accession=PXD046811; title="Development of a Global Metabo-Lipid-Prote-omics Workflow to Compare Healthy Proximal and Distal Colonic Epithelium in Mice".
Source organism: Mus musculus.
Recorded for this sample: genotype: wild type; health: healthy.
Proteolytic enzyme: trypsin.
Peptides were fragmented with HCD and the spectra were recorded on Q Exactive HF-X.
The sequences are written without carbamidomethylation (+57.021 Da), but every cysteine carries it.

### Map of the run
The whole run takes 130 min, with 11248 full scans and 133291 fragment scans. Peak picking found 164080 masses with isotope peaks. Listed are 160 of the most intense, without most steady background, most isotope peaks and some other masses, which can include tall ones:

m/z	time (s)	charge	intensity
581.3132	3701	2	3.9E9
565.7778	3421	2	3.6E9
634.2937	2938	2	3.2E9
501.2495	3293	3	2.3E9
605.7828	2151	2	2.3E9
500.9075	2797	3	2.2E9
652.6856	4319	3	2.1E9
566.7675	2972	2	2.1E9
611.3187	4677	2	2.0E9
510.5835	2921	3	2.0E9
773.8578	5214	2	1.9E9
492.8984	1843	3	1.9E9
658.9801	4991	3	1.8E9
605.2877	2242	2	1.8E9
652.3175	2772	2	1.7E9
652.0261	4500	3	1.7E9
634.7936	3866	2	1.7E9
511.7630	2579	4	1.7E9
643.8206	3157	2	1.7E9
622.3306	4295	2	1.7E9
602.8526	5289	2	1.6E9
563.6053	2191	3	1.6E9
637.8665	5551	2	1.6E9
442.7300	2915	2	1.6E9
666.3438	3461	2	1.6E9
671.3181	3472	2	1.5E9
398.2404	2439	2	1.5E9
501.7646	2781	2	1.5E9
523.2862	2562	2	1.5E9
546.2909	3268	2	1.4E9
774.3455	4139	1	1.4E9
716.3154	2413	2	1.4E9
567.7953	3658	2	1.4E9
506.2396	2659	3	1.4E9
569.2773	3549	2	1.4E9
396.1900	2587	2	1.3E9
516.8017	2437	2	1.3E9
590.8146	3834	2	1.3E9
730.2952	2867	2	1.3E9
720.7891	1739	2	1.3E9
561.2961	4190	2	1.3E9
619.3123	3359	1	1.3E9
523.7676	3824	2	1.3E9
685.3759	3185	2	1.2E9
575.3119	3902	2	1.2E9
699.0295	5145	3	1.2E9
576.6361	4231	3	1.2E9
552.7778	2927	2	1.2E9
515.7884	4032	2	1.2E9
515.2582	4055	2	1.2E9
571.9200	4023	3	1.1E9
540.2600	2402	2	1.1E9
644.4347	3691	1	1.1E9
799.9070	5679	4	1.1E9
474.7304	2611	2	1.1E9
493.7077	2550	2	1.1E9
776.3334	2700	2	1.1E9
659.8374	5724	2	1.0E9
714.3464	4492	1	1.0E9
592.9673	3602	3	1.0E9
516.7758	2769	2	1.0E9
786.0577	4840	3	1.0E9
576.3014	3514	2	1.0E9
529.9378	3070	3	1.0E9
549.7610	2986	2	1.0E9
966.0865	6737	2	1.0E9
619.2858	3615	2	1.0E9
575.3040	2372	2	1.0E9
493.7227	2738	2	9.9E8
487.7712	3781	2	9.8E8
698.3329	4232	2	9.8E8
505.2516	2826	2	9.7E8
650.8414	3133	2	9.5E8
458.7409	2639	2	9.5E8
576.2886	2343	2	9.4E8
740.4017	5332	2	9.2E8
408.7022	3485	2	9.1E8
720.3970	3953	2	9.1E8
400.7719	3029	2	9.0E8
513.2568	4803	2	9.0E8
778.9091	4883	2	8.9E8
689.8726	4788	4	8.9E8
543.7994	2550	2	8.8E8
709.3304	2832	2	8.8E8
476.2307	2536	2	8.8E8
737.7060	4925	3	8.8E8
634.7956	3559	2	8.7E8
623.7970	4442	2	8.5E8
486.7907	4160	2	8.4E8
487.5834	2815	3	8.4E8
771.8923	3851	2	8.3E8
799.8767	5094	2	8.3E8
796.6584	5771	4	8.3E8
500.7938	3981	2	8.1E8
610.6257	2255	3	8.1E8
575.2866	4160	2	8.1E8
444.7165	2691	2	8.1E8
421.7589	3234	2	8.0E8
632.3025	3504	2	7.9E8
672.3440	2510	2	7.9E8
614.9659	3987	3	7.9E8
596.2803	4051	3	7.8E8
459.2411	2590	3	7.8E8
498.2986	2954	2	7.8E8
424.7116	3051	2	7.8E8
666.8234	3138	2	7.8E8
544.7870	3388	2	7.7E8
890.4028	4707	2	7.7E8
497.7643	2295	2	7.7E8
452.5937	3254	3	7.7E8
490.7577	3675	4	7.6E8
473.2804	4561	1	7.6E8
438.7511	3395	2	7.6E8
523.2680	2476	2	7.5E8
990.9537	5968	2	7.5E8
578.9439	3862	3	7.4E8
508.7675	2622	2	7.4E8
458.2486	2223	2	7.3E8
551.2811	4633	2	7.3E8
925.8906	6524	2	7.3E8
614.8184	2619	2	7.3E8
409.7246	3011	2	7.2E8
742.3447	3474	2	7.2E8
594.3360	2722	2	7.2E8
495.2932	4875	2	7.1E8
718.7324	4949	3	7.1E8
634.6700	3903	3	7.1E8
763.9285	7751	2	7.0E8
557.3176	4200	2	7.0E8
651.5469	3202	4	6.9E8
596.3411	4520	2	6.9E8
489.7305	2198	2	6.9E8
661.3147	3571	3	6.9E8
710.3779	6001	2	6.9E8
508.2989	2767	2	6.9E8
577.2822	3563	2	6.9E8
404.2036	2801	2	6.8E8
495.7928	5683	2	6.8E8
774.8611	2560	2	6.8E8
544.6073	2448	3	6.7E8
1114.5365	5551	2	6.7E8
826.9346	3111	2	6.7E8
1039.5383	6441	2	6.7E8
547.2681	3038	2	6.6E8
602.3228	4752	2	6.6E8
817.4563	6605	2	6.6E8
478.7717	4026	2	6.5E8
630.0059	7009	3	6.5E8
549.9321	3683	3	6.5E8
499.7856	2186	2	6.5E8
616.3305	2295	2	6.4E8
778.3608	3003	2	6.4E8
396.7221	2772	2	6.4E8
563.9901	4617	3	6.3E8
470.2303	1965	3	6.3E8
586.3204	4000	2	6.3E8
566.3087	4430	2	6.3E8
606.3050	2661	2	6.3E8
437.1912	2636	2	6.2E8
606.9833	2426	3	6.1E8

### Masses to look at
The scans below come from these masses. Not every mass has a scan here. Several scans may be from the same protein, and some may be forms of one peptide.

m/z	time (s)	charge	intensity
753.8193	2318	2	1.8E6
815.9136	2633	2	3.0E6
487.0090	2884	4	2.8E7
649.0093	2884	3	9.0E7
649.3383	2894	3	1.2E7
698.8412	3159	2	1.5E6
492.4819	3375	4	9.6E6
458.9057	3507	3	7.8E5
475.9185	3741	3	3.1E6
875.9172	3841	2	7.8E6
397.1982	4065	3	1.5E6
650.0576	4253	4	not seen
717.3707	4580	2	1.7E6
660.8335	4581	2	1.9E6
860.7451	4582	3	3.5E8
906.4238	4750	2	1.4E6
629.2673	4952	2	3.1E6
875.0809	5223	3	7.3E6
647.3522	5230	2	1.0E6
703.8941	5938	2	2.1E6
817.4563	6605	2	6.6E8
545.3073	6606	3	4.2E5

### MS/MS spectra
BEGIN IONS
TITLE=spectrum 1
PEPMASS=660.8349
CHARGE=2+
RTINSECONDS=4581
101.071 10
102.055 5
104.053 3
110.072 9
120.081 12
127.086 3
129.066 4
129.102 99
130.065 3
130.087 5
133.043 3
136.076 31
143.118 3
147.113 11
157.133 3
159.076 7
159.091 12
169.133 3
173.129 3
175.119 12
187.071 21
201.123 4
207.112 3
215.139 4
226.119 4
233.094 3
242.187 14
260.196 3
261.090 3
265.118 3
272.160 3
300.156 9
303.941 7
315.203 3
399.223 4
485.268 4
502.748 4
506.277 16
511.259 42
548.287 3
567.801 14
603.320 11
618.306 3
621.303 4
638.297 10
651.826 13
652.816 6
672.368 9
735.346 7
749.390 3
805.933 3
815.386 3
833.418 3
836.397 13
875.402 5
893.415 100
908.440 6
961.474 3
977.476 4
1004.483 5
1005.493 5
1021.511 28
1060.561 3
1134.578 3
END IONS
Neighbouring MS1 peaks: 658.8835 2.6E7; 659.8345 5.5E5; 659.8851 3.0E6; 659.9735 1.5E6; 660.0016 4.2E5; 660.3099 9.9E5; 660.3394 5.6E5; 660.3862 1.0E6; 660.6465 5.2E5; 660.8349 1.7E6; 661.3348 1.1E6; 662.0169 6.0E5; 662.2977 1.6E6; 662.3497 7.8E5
Top candidate: DALKGTNDSLMR
Posterior probability: 0.99
From: Desmin (Des, P31001)
Labelled peaks: 104.053 imm M, 159.076 a2+, 173.129 int. SL-CO, 175.119 y1+, 187.071 b2+, 201.123 int. SL, 242.187 int. LK, 272.160 a3+, 300.156 b3+, 485.268 b5+, 502.748 y9-NH3++, 506.277 y4+, 511.259 y9++, 567.801 y10++, 603.320 y11++, 621.303 y5+, 651.826 precursor-H2O++, 735.346 y6+, 815.386 b8+, 836.397 y7+, 875.402 y8-H2O+, 893.415 y8+, 1004.483 y9-NH3+, 1005.493 y9-NH3+ M+1, 1021.511 y9+

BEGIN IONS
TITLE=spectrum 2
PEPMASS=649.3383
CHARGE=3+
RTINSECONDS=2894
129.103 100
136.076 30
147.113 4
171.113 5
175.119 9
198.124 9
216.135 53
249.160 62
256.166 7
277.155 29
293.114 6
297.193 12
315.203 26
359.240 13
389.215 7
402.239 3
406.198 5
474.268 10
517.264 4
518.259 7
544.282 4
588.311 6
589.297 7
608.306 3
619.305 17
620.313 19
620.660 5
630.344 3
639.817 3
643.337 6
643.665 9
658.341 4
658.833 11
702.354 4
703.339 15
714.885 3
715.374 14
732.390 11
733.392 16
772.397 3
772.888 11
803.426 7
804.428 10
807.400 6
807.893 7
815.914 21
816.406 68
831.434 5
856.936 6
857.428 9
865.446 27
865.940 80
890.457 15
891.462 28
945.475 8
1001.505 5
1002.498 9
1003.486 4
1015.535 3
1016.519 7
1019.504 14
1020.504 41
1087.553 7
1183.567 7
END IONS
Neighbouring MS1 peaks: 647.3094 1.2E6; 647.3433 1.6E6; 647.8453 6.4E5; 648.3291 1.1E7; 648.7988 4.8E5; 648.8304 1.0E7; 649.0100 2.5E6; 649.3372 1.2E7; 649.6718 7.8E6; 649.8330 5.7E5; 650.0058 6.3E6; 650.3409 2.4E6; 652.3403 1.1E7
Top candidate: SKVSDLTQAANKN(+0.98)NDALR
Posterior probability: 0.60
Close rivals: SKVSDLTQAANKNN(+0.98)DALR 0.35
Too few site-determining ions to place the modification firmly.
From: Desmin (Des, P31001)
Labelled peaks under the best match: 175.119 y1+, 198.124 b2-H2O+, 216.135 b2+, 297.193 b3-H2O+, 315.203 b3+, 359.240 y3+, 402.239 b4+, 474.268 y4+, 517.264 b5+, 544.282 y10++, 588.311 y5+, 608.306 y11++, 630.344 b6+, 643.337 precursor-H2O+++, 643.665 precursor-NH3+++, 658.833 y12++, 703.339 y6+, 715.374 y13++, 772.888 y14++, 807.400 y15-H2O++, 807.893 y15-NH3++, 816.406 y15++, 831.434 y7+, 856.936 y16-H2O++, 857.428 y16-NH3++, 865.940 y16++, 945.475 y8+, 1016.519 y9+, 1087.553 y10+

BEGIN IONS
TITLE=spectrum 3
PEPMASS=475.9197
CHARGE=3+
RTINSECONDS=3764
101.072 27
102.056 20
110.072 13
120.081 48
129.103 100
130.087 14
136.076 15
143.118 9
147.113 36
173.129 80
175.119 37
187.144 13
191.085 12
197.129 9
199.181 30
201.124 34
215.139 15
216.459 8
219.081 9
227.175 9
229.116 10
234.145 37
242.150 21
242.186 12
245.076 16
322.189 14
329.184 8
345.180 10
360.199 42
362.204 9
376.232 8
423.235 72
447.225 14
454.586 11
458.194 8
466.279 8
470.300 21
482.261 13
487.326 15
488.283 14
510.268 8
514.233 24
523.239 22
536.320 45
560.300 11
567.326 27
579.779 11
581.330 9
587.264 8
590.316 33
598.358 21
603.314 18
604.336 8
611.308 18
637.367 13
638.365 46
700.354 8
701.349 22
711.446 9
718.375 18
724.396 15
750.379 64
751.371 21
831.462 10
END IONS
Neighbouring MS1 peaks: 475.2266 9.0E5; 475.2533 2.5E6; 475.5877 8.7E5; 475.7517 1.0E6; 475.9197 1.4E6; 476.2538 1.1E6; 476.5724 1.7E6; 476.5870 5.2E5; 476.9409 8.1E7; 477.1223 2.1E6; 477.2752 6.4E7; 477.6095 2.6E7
Top candidate: M(+15.99)ALDVEIATYRK
Posterior probability: 0.90
From: Desmin (Des, P31001)
Labelled peaks: 102.056 imm E, 129.103 y1-H2O+, 130.087 y1-NH3+, 136.076 imm Y, 147.113 y1+, 191.085 a2+, 219.081 b2+, 376.232 y6++, 454.586 precursor-CH4SO+++, 466.279 y3+, 482.261 b5-CH4SO+, 567.326 y4+, 604.336 y10++, 611.308 b6-CH4SO+, 638.365 y5+

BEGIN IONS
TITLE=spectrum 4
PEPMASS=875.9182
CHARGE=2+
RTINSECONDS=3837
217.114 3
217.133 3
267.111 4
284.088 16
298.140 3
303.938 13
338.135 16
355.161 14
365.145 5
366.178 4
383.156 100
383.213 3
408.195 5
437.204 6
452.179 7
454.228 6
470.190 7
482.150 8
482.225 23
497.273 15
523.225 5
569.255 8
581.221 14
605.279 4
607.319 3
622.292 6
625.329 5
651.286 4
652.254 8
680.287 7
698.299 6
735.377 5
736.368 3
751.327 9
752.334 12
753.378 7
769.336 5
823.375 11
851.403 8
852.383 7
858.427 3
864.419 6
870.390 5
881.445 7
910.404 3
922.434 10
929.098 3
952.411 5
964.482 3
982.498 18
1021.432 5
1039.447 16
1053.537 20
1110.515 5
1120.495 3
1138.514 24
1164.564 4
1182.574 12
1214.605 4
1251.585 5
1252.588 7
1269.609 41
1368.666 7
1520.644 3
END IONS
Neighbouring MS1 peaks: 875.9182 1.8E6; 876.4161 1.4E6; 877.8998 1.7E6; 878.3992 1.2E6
Top candidate: D(-18.01)GEVVSEATQQQHEVL
Posterior probability: 0.55
Close rivals: DGE(-18.01)VVSEATQQQHEVL 0.35
Too few site-determining ions to place the modification firmly.
From: Desmin (Des, P31001)
Labelled peaks under the best match: 267.111 int. HE, 284.088 b3+, 355.161 a4+, 365.145 b4-H2O+, 366.178 int. HEV, 383.156 b4+, 454.228 a5+, 482.225 b5+, 497.273 y4+, 523.225 int. QQHE, 569.255 b6+, 607.319 y5-H2O+, 625.329 y5+, 680.287 b7-H2O+, 698.299 b7+, 735.377 y6-H2O+, 736.368 y6-NH3+, 751.327 b8-H2O+, 769.336 b8+, 852.383 b9-H2O+, 864.419 y7-NH3+, 870.390 b9+, 881.445 y7+, 964.482 y8-H2O+, 982.498 y8+, 1053.537 y9+, 1164.564 y10-H2O+, 1182.574 y10+, 1251.585 y11-H2O+, 1252.588 y11-NH3+, 1269.609 y11+, 1368.666 y12+, 1520.644 b14+

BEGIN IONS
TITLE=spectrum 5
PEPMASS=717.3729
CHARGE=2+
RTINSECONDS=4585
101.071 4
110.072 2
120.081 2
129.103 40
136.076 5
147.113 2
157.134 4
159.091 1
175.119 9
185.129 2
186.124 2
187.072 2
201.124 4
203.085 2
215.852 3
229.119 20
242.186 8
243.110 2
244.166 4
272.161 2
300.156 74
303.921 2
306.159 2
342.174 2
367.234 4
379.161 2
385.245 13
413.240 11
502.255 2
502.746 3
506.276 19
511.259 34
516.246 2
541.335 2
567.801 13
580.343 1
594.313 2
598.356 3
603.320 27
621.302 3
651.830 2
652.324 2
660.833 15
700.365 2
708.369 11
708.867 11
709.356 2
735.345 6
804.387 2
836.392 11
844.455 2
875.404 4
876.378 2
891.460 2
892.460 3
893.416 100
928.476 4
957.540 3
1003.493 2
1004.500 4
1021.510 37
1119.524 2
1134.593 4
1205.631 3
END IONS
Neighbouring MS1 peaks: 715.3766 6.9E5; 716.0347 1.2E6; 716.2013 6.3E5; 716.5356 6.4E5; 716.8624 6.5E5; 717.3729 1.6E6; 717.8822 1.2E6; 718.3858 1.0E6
Against scan 1, the neutral mass is about 113.08 Da heavier. The two peak together, so the shorter may have broken off the longer in the ion source. Shared peaks include that scan's y5+, y6+, y7+, y8+, y9+, y9++, y10++ and y11++. Shifted by that mass: scan 1's b2+ to 300.156 (b3+ here), b3+ to 413.240 (b4+ here), b5+ to 598.356 (b6+ here), b8+ to 928.476 (b9+ here).
Top candidate: IDALKGTNDSLMR
Posterior probability: 0.99
From: Desmin (Des, P31001)
Labelled peaks: 157.134 int. AL-CO, 175.119 y1+, 185.129 int. AL, 186.124 int. KG, 187.072 int. DA, 201.124 a2+, 229.119 b2+, 242.186 int. LK, 272.161 a3+, 300.156 b3+, 306.159 y2+, 385.245 a4+, 413.240 b4+, 502.255 y9-H2O++, 502.746 y9-NH3++, 506.276 y4+, 511.259 y9++, 541.335 b5+, 567.801 y10++, 580.343 b6-H2O+, 594.313 y11-H2O++, 598.356 b6+, 603.320 y11++, 621.302 y5+, 651.830 y12-H2O++, 652.324 y12-NH3++, 660.833 y12++, 708.369 precursor-H2O++, 708.867 precursor-NH3++, 735.345 y6+, 836.392 y7+, 875.404 y8-H2O+, 893.416 y8+, 928.476 b9+, 1003.493 y9-H2O+, 1021.510 y9+, 1134.593 y10+, 1205.631 y11+

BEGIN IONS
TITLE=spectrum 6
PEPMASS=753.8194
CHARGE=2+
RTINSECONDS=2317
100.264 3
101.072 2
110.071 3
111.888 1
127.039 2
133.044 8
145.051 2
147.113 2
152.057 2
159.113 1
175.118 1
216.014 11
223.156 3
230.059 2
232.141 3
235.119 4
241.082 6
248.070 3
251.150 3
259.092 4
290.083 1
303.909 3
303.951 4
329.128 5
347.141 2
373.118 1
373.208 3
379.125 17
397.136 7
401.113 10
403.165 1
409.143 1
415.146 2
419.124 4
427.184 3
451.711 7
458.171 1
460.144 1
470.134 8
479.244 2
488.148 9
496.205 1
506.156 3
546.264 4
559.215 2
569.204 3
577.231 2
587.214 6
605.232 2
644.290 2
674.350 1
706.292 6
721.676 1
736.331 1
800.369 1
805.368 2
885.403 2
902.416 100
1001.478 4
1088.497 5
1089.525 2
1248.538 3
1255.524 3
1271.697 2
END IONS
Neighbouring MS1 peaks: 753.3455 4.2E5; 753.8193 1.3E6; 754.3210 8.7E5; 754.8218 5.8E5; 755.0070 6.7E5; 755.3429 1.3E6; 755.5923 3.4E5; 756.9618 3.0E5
Top candidate: EECSVPVCGQEGR
Posterior probability: 0.99
From: Prothrombin (F2, P19221)
Labelled peaks: 101.072 imm Q, 133.044 imm C(cam), 175.118 y1+, 230.059 int. CS-H2O, 232.141 y2+, 241.082 b2-H2O+, 248.070 int. CS, 259.092 b2+, 290.083 int. EC, 329.128 int. CSV-H2O, 347.141 int. CSV, 401.113 b3-H2O+, 419.124 b3+, 451.711 y8++, 488.148 b4-H2O+, 506.156 b4+, 546.264 y5+, 577.231 a5+, 587.214 b5-H2O+, 605.232 b5+, 706.292 y6+, 805.368 y7+, 885.403 y8-NH3+, 902.416 y8+, 1001.478 y9+, 1248.538 y11+

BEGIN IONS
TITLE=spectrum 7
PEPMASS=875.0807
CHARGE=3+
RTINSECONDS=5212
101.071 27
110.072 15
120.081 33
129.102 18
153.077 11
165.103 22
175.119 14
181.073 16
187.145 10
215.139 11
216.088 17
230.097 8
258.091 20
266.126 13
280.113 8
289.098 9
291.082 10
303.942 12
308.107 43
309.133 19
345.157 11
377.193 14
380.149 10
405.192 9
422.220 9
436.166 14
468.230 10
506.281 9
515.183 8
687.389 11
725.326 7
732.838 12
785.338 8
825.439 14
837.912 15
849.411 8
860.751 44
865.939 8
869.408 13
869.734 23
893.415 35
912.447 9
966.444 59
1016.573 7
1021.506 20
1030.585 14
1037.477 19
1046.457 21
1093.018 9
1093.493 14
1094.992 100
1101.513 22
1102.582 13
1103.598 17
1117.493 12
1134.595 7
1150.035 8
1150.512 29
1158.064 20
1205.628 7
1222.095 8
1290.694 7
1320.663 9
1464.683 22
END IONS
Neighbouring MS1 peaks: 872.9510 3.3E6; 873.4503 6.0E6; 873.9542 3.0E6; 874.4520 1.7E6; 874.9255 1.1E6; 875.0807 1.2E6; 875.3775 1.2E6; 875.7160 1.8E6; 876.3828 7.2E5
Against scan 5, this peptide measures about 1189.49 Da heavier. Shared peaks include scan 5's y1+, y4+, y8+, y9+, y10+ and y11+.
Top candidate: (+43.01)-HQIQSYTCEIDALKGTNDSLMR
Posterior probability: 0.90
From: Desmin (Des, P31001)
Labelled peaks: 101.071 imm Q, 110.072 imm H, 153.077 a1+, 175.119 y1+, 181.073 b1+, 309.133 b2+, 405.192 b3-NH3+, 422.220 b3+, 506.281 y4+, 869.408 precursor-NH3+++, 869.734 precursor-NH3+++ M+1, 893.415 y8+, 912.447 y16++, 1021.506 y9+, 1037.477 y18++, 1093.018 y19-NH3++, 1101.513 y19++, 1134.595 y10+, 1150.512 b20-H2O++, 1158.064 y20++, 1205.628 y11+, 1222.095 y21++, 1320.663 y12+

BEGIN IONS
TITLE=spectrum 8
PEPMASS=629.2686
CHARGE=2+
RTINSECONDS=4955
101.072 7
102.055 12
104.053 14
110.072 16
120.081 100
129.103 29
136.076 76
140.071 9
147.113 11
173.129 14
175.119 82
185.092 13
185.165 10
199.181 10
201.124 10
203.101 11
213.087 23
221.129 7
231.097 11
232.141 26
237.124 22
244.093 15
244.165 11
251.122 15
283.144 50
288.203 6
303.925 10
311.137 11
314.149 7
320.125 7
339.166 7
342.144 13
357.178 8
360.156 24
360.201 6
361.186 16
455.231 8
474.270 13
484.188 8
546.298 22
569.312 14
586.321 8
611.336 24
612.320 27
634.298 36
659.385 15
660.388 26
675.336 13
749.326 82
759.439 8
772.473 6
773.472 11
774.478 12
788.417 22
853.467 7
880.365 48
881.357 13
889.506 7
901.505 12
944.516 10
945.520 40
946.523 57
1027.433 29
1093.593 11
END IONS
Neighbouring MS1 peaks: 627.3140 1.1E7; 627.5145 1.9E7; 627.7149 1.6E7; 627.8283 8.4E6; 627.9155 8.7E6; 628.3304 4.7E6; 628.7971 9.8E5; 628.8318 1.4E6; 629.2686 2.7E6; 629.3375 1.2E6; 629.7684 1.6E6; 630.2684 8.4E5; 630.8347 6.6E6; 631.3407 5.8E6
Top candidate: ETFMDCLEGR
Posterior probability: 0.99
From: Prothrombin (F2, P19221)
Labelled peaks: 102.055 a1+, 104.053 imm M, 120.081 imm F, 175.119 y1+, 203.101 a2+, 213.087 b2-H2O+, 231.097 b2+, 232.141 y2+, 360.156 b3-H2O+, 361.186 y3+, 474.270 y4+, 634.298 y5+, 749.326 y6+, 880.365 y7+, 1027.433 y8+
Likely interfering peptide: YFGDIISVGQR, 2+, precursor 627.83. Ions: 311.137 b2+, 360.201 y3+, 546.298 y5+, 659.385 y6+, 772.473 y7+, 944.516 y9+

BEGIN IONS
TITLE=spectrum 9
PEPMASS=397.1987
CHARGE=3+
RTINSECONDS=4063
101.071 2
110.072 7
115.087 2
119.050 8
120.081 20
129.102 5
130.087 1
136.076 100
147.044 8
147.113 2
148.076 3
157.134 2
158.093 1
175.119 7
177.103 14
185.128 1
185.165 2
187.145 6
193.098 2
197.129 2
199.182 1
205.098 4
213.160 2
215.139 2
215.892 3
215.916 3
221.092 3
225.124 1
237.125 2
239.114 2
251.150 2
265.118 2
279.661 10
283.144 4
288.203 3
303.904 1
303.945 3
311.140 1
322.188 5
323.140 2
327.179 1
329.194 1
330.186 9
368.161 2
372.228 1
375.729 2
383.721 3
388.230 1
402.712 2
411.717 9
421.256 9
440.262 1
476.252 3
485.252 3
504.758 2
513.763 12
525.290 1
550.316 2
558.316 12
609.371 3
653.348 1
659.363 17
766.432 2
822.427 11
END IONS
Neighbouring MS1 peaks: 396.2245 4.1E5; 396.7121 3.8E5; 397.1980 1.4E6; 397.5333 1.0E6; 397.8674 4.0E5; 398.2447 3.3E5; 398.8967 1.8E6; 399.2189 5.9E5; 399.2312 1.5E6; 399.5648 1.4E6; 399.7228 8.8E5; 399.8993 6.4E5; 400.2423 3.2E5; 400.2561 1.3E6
Top candidate: YGFYTHVFR
Posterior probability: 0.99
From: Prothrombin (F2, P19221)
Labelled peaks: 110.072 imm H, 120.081 imm F, 136.076 imm Y, 158.093 y1-NH3+, 175.119 y1+, 177.103 int. GF-CO, 193.098 a2+, 205.098 int. GF, 221.092 b2+, 237.125 int. YT-CO, 239.114 int. TH, 265.118 int. YT, 279.661 y4++, 283.144 int. FY-CO, 311.140 int. FY, 322.188 y2+, 330.186 y5++, 368.161 b3+, 402.712 y6-H2O++, 411.717 y6++, 421.256 y3+, 485.252 y7++, 504.758 y8-H2O++, 513.763 y8++, 558.316 y4+, 659.363 y5+, 822.427 y6+

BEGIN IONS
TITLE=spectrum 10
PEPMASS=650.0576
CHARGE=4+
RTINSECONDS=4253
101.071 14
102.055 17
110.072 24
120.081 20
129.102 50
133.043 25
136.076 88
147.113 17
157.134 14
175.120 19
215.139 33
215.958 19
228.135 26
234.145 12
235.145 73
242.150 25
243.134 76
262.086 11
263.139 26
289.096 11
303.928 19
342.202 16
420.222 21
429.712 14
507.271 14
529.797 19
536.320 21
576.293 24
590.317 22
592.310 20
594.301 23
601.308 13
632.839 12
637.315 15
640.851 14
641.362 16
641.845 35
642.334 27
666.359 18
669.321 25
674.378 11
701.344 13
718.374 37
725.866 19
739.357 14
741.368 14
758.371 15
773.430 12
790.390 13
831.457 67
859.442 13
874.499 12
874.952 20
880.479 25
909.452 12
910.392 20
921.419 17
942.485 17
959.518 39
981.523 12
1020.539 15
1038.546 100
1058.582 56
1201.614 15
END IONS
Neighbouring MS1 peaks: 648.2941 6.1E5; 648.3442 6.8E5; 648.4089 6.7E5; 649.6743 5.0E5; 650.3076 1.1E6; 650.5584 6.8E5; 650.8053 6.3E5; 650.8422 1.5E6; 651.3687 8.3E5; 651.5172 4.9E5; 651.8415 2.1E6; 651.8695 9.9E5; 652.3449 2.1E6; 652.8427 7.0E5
Top candidate: HQIQSYTCEIDALKGTN(+0.98)DSLM(+15.99)R
Posterior probability: 0.70
From: Desmin (Des, P31001), if the peptide is right
Labelled peaks: 101.071 imm Q, 102.055 imm E, 110.072 imm H, 133.043 imm C(cam), 136.076 imm Y, 175.120 y1+, 429.712 b7++, 507.271 b4+, 576.293 y10++, 594.301 b5+, 669.321 y12++, 725.866 y13++, 739.357 b6-H2O+, 790.390 y14++, 910.392 y8+

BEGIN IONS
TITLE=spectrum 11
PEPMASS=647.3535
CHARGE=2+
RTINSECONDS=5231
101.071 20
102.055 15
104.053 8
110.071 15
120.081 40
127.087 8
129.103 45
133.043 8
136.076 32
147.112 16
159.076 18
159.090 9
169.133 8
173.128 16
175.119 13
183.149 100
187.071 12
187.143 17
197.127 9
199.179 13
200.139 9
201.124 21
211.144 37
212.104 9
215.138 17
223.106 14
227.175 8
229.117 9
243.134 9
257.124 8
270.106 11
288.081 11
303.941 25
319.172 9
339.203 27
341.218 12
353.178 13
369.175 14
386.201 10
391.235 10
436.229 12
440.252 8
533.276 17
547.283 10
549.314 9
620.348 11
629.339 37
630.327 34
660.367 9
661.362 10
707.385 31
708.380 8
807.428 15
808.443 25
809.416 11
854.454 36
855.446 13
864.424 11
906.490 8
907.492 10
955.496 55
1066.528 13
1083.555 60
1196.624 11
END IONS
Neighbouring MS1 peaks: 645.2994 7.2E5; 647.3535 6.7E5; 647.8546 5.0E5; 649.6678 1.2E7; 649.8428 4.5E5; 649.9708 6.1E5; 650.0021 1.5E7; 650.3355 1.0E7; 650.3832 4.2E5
Top candidate: PIQTFSALNFR
Posterior probability: 0.99
From: Desmin (Des, P31001)
Labelled peaks: 101.071 imm Q, 120.081 imm F, 159.076 int. SA, 175.119 y1+, 183.149 a2+, 211.144 b2+, 339.203 b3+, 386.201 int. SALN, 436.229 y3+, 440.252 b4+, 533.276 y9-H2O++, 549.314 y4+, 620.348 y5+, 707.385 y6+, 854.454 y7+, 955.496 y8+, 1066.528 y9-NH3+, 1083.555 y9+, 1196.624 y10+

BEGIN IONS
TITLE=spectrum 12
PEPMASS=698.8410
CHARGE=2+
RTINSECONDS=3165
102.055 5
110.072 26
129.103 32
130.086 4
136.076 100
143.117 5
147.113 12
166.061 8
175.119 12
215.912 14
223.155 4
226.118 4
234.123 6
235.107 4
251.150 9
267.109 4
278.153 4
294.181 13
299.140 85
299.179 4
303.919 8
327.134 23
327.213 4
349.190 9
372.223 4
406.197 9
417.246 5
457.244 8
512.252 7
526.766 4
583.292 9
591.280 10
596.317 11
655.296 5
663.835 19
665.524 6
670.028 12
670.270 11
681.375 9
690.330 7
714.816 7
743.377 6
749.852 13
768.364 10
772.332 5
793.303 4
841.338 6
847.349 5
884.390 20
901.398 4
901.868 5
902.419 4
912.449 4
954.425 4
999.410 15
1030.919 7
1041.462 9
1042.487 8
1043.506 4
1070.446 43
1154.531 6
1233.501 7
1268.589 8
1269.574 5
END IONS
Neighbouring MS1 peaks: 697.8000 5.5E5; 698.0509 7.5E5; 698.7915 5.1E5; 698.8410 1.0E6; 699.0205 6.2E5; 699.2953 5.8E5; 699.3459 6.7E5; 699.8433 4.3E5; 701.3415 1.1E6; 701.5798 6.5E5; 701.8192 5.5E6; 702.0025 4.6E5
Top candidate: KNISEAEEWYK
Posterior probability: 0.85
From: Desmin (Des, P31001)
Labelled peaks: 102.055 imm E, 129.103 y1-H2O+, 130.086 y1-NH3+, 136.076 imm Y, 147.113 y1+, 226.118 b2-NH3+, 690.330 precursor-NH3++, 884.390 b8-NH3+, 954.425 y7+, 1041.462 y8+, 1154.531 y9+, 1268.589 y10+

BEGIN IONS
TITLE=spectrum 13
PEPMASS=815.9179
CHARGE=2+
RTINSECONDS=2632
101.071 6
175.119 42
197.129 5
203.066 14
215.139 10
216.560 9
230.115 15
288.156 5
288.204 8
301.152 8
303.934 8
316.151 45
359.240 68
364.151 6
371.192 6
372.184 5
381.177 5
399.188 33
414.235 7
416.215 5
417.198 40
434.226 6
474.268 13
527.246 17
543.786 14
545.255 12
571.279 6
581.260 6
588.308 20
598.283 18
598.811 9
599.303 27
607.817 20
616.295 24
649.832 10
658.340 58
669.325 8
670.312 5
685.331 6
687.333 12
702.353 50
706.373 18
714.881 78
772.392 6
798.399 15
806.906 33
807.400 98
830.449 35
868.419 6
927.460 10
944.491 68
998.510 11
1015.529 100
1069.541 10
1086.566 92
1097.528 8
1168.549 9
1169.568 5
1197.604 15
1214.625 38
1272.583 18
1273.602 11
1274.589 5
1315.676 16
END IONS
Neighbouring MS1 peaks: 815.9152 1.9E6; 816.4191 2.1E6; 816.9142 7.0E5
Top candidate: SDLTQAANKNNDALR
Posterior probability: 0.90
From: Desmin (Des, P31001)
Labelled peaks: 101.071 imm Q, 175.119 y1+, 197.129 int. LT-H2O, 203.066 b2+, 215.139 int. LT, 230.115 int. TQ, 288.156 a3+, 288.204 y2+, 301.152 int. TQA, 316.151 b3+, 359.240 y3+, 399.188 b4-H2O+, 414.235 int. LTQA, 417.198 b4+, 474.268 y4+, 527.246 b5-H2O+, 543.786 y10++, 545.255 b5+, 571.279 y5-NH3+, 588.308 y5+, 598.283 b6-H2O+, 598.811 y11-H2O++, 599.303 y11-NH3++, 607.817 y11++, 616.295 b6+, 649.832 y12-NH3++, 658.340 y12++, 669.325 b7-H2O+, 670.312 b7-NH3+, 685.331 y6-NH3+, 687.333 b7+, 702.353 y6+, 706.373 y13-NH3++, 714.881 y13++, 772.392 y14++, 806.906 precursor-H2O++, 807.400 precursor-NH3++, 830.449 y7+, 927.460 y8-NH3+, 944.491 y8+, 998.510 y9-NH3+, 1015.529 y9+, 1069.541 y10-NH3+, 1086.566 y10+, 1197.604 y11-NH3+, 1214.625 y11+, 1272.583 b12+, 1315.676 y12+

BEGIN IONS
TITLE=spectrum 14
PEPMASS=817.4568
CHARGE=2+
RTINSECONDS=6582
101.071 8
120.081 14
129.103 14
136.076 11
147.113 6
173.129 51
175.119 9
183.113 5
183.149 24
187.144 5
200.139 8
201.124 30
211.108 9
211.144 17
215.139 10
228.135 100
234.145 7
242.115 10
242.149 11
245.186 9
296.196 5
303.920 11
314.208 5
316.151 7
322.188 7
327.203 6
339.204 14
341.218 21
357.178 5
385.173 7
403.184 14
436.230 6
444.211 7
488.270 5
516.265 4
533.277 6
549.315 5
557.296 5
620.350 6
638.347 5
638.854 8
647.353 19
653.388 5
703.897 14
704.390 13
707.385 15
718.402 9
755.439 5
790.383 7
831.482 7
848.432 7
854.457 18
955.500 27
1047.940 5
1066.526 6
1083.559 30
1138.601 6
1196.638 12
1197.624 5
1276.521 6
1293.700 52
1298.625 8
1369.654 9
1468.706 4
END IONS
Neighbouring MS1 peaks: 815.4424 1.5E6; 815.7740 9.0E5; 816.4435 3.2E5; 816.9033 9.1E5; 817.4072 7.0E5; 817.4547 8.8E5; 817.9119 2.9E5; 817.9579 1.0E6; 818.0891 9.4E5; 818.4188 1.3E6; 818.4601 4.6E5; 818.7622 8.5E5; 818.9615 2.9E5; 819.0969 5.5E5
Against scan 11, the neutral mass is about 340.21 Da heavier. Shared peaks include that scan's y3+, y4+, y5+, y6+, y7+, y8+, y9+ and y10+.
Top candidate: INLPIQTFSALNFR
Posterior probability: 0.99
From: Desmin (Des, P31001)
Labelled peaks: 101.071 imm Q, 120.081 imm F, 175.119 y1+, 183.149 int. LP-CO, 200.139 a2+, 211.108 b2-NH3+, 211.144 int. LP, 228.135 b2+, 242.149 int. IQ, 322.188 y2+, 339.204 int. PIQ, 341.218 b3+, 436.230 y3+, 533.277 y9-H2O++, 549.315 y4+, 620.350 y5+, 638.347 y11-H2O++, 638.854 y11-H2O++ M+1, 647.353 y11++, 703.897 y12++, 707.385 y6+, 854.457 y7+, 955.500 y8+, 1066.526 y9-NH3+, 1083.559 y9+, 1196.638 y10+, 1293.700 y11+
Likely interfering peptide: SLSDIQIVQVACGYYHSLALSK, 3+, precursor 818.09. Ions: 147.113 y1+, 201.124 b2+, 234.145 y2+, 403.184 b4+, 516.265 b5+, 755.439 y7+, 1298.625 y11+, 1369.654 y12+

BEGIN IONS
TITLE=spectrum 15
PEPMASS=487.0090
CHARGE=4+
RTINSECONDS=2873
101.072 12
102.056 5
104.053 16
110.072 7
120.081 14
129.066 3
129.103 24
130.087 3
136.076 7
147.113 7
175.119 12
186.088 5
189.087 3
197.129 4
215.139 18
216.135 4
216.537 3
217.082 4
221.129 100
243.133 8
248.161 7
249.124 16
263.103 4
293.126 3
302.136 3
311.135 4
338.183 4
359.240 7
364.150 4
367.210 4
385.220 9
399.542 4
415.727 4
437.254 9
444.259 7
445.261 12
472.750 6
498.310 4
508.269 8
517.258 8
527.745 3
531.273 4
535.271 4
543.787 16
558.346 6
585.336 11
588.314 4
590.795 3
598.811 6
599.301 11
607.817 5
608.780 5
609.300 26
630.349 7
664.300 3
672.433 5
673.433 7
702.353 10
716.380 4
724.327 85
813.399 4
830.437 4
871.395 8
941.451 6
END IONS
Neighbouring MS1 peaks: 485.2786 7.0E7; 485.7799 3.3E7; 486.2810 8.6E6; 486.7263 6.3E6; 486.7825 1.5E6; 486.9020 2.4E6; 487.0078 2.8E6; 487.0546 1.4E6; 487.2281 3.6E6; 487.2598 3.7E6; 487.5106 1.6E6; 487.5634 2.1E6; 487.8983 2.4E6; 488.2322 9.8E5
Compared with scan 13, this peptide measures about 314.19 Da heavier. Shared peaks include that scan's y1+, y3+, y5+, y6+, y7+, y10++ and y11++. Shifted by that mass: that scan's b2+ to 517.258 (b5+ here), b3+ to 630.349 (b6+ here).
Top candidate: SKVSDLTQAANKNNDALR
Posterior probability: 0.99
From: Desmin (Des, P31001)
Labelled peaks: 101.072 imm Q, 175.119 y1+, 216.135 b2+, 359.240 y3+, 415.727 y7++, 472.750 y8++, 508.269 y9++, 517.258 b5+, 535.271 y10-NH3++, 543.787 y10++, 588.314 y5+, 598.811 y11-H2O++, 599.301 y11-NH3++, 607.817 y11++, 630.349 b6+, 702.353 y6+, 830.437 y7+
Likely interfering peptide: TFDGDVYR, 2+, precursor 486.72. Ions: 249.124 b2+, 338.183 y2+, 364.150 b3+, 437.254 y3+, 609.300 y5+, 724.327 y6+, 871.395 y7+

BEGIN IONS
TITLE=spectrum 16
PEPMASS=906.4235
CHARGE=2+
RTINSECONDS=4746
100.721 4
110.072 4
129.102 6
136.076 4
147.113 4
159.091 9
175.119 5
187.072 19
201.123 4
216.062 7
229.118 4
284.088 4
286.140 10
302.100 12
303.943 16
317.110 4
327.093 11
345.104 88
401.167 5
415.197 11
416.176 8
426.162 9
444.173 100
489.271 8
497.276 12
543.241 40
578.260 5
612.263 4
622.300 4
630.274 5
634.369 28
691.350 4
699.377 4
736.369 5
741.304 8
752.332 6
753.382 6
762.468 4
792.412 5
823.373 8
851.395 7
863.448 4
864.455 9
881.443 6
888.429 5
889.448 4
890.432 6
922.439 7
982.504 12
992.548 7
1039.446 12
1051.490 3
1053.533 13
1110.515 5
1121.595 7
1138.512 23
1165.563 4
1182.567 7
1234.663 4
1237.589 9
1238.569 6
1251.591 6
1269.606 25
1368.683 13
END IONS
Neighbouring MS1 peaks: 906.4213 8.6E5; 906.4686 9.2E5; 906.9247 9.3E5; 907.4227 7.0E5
Top candidate: (+43.01)-DGEVVSEATQQQHEVL
Posterior probability: 0.90
From: Desmin (Des, P31001)
Labelled peaks: 110.072 imm H, 187.072 int. GE, 201.123 int. EV-CO, 216.062 b2+, 229.118 int. EV, 286.140 int. GEV, 317.110 a3+, 327.093 b3-H2O+, 345.104 b3+, 416.176 a4+, 426.162 b4-H2O+, 444.173 b4+, 497.276 y4+, 543.241 b5+, 612.263 b6-H2O+, 630.274 b6+, 736.369 y6-NH3+, 741.304 b7-H2O+, 753.382 y6+, 863.448 y7-H2O+, 881.443 y7+, 982.504 y8+, 1053.533 y9+, 1165.563 y10-NH3+, 1182.567 y10+, 1251.591 y11-H2O+, 1269.606 y11+, 1368.683 y12+

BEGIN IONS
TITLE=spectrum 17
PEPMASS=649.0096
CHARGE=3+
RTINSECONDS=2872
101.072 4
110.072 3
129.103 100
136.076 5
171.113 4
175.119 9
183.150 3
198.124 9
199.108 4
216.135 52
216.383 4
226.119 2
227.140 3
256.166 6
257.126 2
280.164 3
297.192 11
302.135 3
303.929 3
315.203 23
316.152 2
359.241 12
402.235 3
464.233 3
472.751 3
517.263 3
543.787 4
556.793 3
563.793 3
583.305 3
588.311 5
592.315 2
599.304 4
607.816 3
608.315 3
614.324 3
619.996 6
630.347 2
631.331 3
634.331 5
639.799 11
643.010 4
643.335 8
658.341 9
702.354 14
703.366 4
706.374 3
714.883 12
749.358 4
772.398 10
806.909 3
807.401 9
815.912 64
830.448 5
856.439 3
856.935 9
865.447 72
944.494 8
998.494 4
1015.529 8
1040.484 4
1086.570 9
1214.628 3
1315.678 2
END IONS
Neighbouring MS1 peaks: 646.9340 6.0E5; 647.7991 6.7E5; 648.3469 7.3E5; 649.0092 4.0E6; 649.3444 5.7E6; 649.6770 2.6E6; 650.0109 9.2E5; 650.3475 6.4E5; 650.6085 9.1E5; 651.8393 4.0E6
Same neutral mass as scan 15, at another charge and at about the same time. Recurring here: scan 15's y1+, y3+, y5+, y6+, y7+, y8++, y10++ and y11++.
Top candidate: SKVSDLTQAANKNNDALR
Posterior probability: 0.99
From: Desmin (Des, P31001)
Labelled peaks: 101.072 imm Q, 175.119 y1+, 198.124 b2-H2O+, 199.108 b2-NH3+, 216.135 b2+, 257.126 int. AAN, 297.192 b3-H2O+, 302.135 int. VSD, 315.203 b3+, 316.152 int. SDL, 359.241 y3+, 402.235 b4+, 464.233 y8-NH3++, 472.751 y8++, 517.263 b5+, 543.787 y10++, 588.311 y5+, 599.304 y11-NH3++, 607.816 y11++, 608.315 y11++ M+1, 619.996 y17+++, 630.347 b6+, 643.010 precursor-H2O+++, 643.335 precursor-NH3+++, 658.341 y12++, 702.354 y6+, 706.374 y13-NH3++, 714.883 y13++, 772.398 y14++, 806.909 y15-H2O++, 807.401 y15-NH3++, 815.912 y15++, 830.448 y7+, 856.439 y16-H2O++, 856.935 y16-NH3++, 865.447 y16++, 944.494 y8+, 998.494 y9-NH3+, 1015.529 y9+, 1086.570 y10+, 1214.628 y11+, 1315.678 y12+

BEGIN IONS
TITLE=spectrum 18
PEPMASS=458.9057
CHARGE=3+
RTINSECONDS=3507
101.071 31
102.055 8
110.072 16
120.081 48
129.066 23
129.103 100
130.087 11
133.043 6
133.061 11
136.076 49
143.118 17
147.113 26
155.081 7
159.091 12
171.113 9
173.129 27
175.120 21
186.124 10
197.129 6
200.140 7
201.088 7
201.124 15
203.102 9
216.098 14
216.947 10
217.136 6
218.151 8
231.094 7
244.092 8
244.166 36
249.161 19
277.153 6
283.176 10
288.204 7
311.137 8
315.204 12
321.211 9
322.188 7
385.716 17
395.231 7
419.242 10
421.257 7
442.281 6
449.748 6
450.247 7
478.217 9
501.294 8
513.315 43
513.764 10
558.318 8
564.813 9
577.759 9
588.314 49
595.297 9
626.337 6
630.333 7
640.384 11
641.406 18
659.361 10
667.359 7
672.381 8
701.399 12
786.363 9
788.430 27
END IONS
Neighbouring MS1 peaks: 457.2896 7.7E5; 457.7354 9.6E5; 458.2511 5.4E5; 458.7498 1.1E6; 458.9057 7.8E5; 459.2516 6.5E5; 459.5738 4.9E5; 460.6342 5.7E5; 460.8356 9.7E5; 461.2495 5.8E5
Against scan 9, the neutral mass is about 185.12 Da heavier. Recurring here: scan 9's y1+, y2+, y3+, y4+, y5+ and y8++.
Top candidate: GKYGFYTHVFR
Posterior probability: 0.99
From: Prothrombin (F2, P19221)
Labelled peaks: 110.072 imm H, 120.081 imm F, 136.076 imm Y, 175.120 y1+, 186.124 b2+, 322.188 y2+, 421.257 y3+, 513.764 y8++, 558.318 y4+, 595.297 y9++, 659.361 y5+

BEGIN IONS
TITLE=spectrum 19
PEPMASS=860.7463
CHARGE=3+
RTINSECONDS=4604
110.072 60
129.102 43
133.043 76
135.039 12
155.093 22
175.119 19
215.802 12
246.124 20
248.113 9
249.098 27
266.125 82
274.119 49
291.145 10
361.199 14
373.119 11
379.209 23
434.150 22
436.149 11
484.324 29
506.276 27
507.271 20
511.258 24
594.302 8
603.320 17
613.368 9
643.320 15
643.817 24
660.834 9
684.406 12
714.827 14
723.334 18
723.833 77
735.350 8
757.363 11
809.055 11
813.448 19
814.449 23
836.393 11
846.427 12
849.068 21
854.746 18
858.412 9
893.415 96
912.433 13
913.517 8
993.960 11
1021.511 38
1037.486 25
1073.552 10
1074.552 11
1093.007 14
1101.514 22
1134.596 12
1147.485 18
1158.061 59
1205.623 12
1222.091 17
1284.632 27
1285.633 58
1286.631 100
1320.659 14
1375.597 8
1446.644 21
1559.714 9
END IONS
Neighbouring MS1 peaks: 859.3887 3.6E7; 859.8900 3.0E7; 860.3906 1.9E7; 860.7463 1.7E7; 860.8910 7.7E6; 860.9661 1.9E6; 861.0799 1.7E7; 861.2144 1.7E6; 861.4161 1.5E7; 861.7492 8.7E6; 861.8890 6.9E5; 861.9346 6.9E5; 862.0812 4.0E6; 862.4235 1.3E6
Compared with scan 7, this peptide measures about 43.00 Da lighter. Recurring here: scan 7's y10+, y11+, y12+, y16++, y18++, y19++, y20++ and y21++. Moved by the same mass: scan 7's b2+ to 266.125, b3+ to 379.209.
Top candidate: HQIQSYTCEIDALKGTNDSLMR
Posterior probability: 0.99
From: Desmin (Des, P31001)
Labelled peaks: 110.072 imm H, 133.043 imm C(cam), 175.119 y1+, 248.113 b2-H2O+, 249.098 b2-NH3+, 266.125 b2+, 361.199 b3-H2O+, 379.209 b3+, 506.276 y4+, 507.271 b4+, 511.258 y9++, 594.302 b5+, 603.320 y11++, 660.834 y12++, 735.350 y6+, 757.363 b6+, 836.393 y7+, 854.746 precursor-H2O+++, 858.412 b7+, 893.415 y8+, 912.433 y16++, 993.960 y17++, 1021.511 y9+, 1037.486 y18++, 1093.007 y19-NH3++, 1101.514 y19++, 1134.596 y10+, 1147.485 b9+, 1158.061 y20++, 1205.623 y11+, 1222.091 y21++, 1320.659 y12+, 1375.597 b11+, 1446.644 b12+, 1559.714 b13+
Likely interfering peptide: SWCPDCVEAEPVIR, 2+, precursor 859.39. Ions: 274.119 b2+, 434.150 b3+, 484.324 y4+, 613.368 y5+, 684.406 y6+, 813.448 y7+, 1284.632 y11+

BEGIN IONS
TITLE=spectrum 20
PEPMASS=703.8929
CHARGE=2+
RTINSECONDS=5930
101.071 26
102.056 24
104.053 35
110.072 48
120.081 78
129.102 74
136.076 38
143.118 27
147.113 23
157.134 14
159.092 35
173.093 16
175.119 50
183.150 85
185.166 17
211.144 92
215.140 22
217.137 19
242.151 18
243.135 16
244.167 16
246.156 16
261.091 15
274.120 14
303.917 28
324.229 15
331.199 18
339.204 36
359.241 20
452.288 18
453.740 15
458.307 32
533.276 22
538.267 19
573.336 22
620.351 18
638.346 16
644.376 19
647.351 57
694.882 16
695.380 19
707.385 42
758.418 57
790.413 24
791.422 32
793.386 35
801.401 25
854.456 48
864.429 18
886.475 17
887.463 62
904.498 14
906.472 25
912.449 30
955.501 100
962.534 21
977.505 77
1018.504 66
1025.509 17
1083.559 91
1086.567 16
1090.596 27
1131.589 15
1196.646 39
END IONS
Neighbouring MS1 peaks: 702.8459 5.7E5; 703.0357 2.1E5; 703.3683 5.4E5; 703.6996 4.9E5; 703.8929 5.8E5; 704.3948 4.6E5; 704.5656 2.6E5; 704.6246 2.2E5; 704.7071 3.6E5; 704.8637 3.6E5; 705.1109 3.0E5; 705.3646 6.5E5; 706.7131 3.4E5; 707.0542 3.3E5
Against scan 11, the neutral mass is about 113.08 Da heavier. The peaks in common include scan 11's y1+, y5+, y6+, y7+, y8+, y9+ and y10+. Moved by the same mass: that scan's b2+ to 324.229 (b3+ here), b3+ to 452.288 (b4+ here).
Top candidate: LPIQTFSALNFR
Posterior probability: 0.99
From: Desmin (Des, P31001)
Labelled peaks: 101.071 imm Q, 120.081 imm F, 175.119 y1+, 183.150 a2+, 211.144 b2+, 324.229 b3+, 339.204 int. PIQ, 452.288 b4+, 533.276 y9-H2O++, 620.351 y5+, 638.346 y11-H2O++, 647.351 y11++, 695.380 precursor-NH3++, 707.385 y6+, 854.456 y7+, 955.501 y8+, 1083.559 y9+, 1196.646 y10+

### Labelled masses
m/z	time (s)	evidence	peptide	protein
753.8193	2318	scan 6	EECSVPVCGQEGR	F2
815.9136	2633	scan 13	SDLTQAANKNNDALR	Des
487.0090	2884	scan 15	SKVSDLTQAANKNNDALR	Des
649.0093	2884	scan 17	SKVSDLTQAANKNNDALR	Des
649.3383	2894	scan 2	SKVSDLTQAANKN(+0.98)NDALR (site uncertain)	Des
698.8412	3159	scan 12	KNISEAEEWYK	Des
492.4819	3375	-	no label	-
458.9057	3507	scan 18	GKYGFYTHVFR	F2
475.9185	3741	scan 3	M(+15.99)ALDVEIATYRK	Des
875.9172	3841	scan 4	D(-18.01)GEVVSEATQQQHEVL (site uncertain)	Des
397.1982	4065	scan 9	YGFYTHVFR	F2
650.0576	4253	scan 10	HQIQSYTCEIDALKGTN(+0.98)DSLM(+15.99)R (uncertain)	Des, if the peptide is right
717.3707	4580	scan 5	IDALKGTNDSLMR	Des
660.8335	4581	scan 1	DALKGTNDSLMR	Des
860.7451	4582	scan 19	HQIQSYTCEIDALKGTNDSLMR	Des
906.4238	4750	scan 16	(+43.01)-DGEVVSEATQQQHEVL	Des
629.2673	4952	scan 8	ETFMDCLEGR	F2
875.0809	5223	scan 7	(+43.01)-HQIQSYTCEIDALKGTNDSLMR	Des
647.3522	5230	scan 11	PIQTFSALNFR	Des
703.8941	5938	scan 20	LPIQTFSALNFR	Des
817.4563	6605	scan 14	INLPIQTFSALNFR	Des
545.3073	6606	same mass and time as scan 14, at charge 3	INLPIQTFSALNFR	Des

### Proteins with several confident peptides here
- Scans 1, 2, 3, 4, 5, 7, 11, 12, 13, 14, 15, 16, 17, 19 and 20: 11 peptides of Desmin (Des, P31001). These scans cover residues 286-314, 325-346, 395-406, 415-428 and 454-469 of its 469 residues. Scan 10 may belong here too.
- Scans 6, 8, 9 and 18: 4 peptides of Prothrombin (F2, P19221). These scans cover residues 99-108, 180-192 and 595-605 of its 618 residues.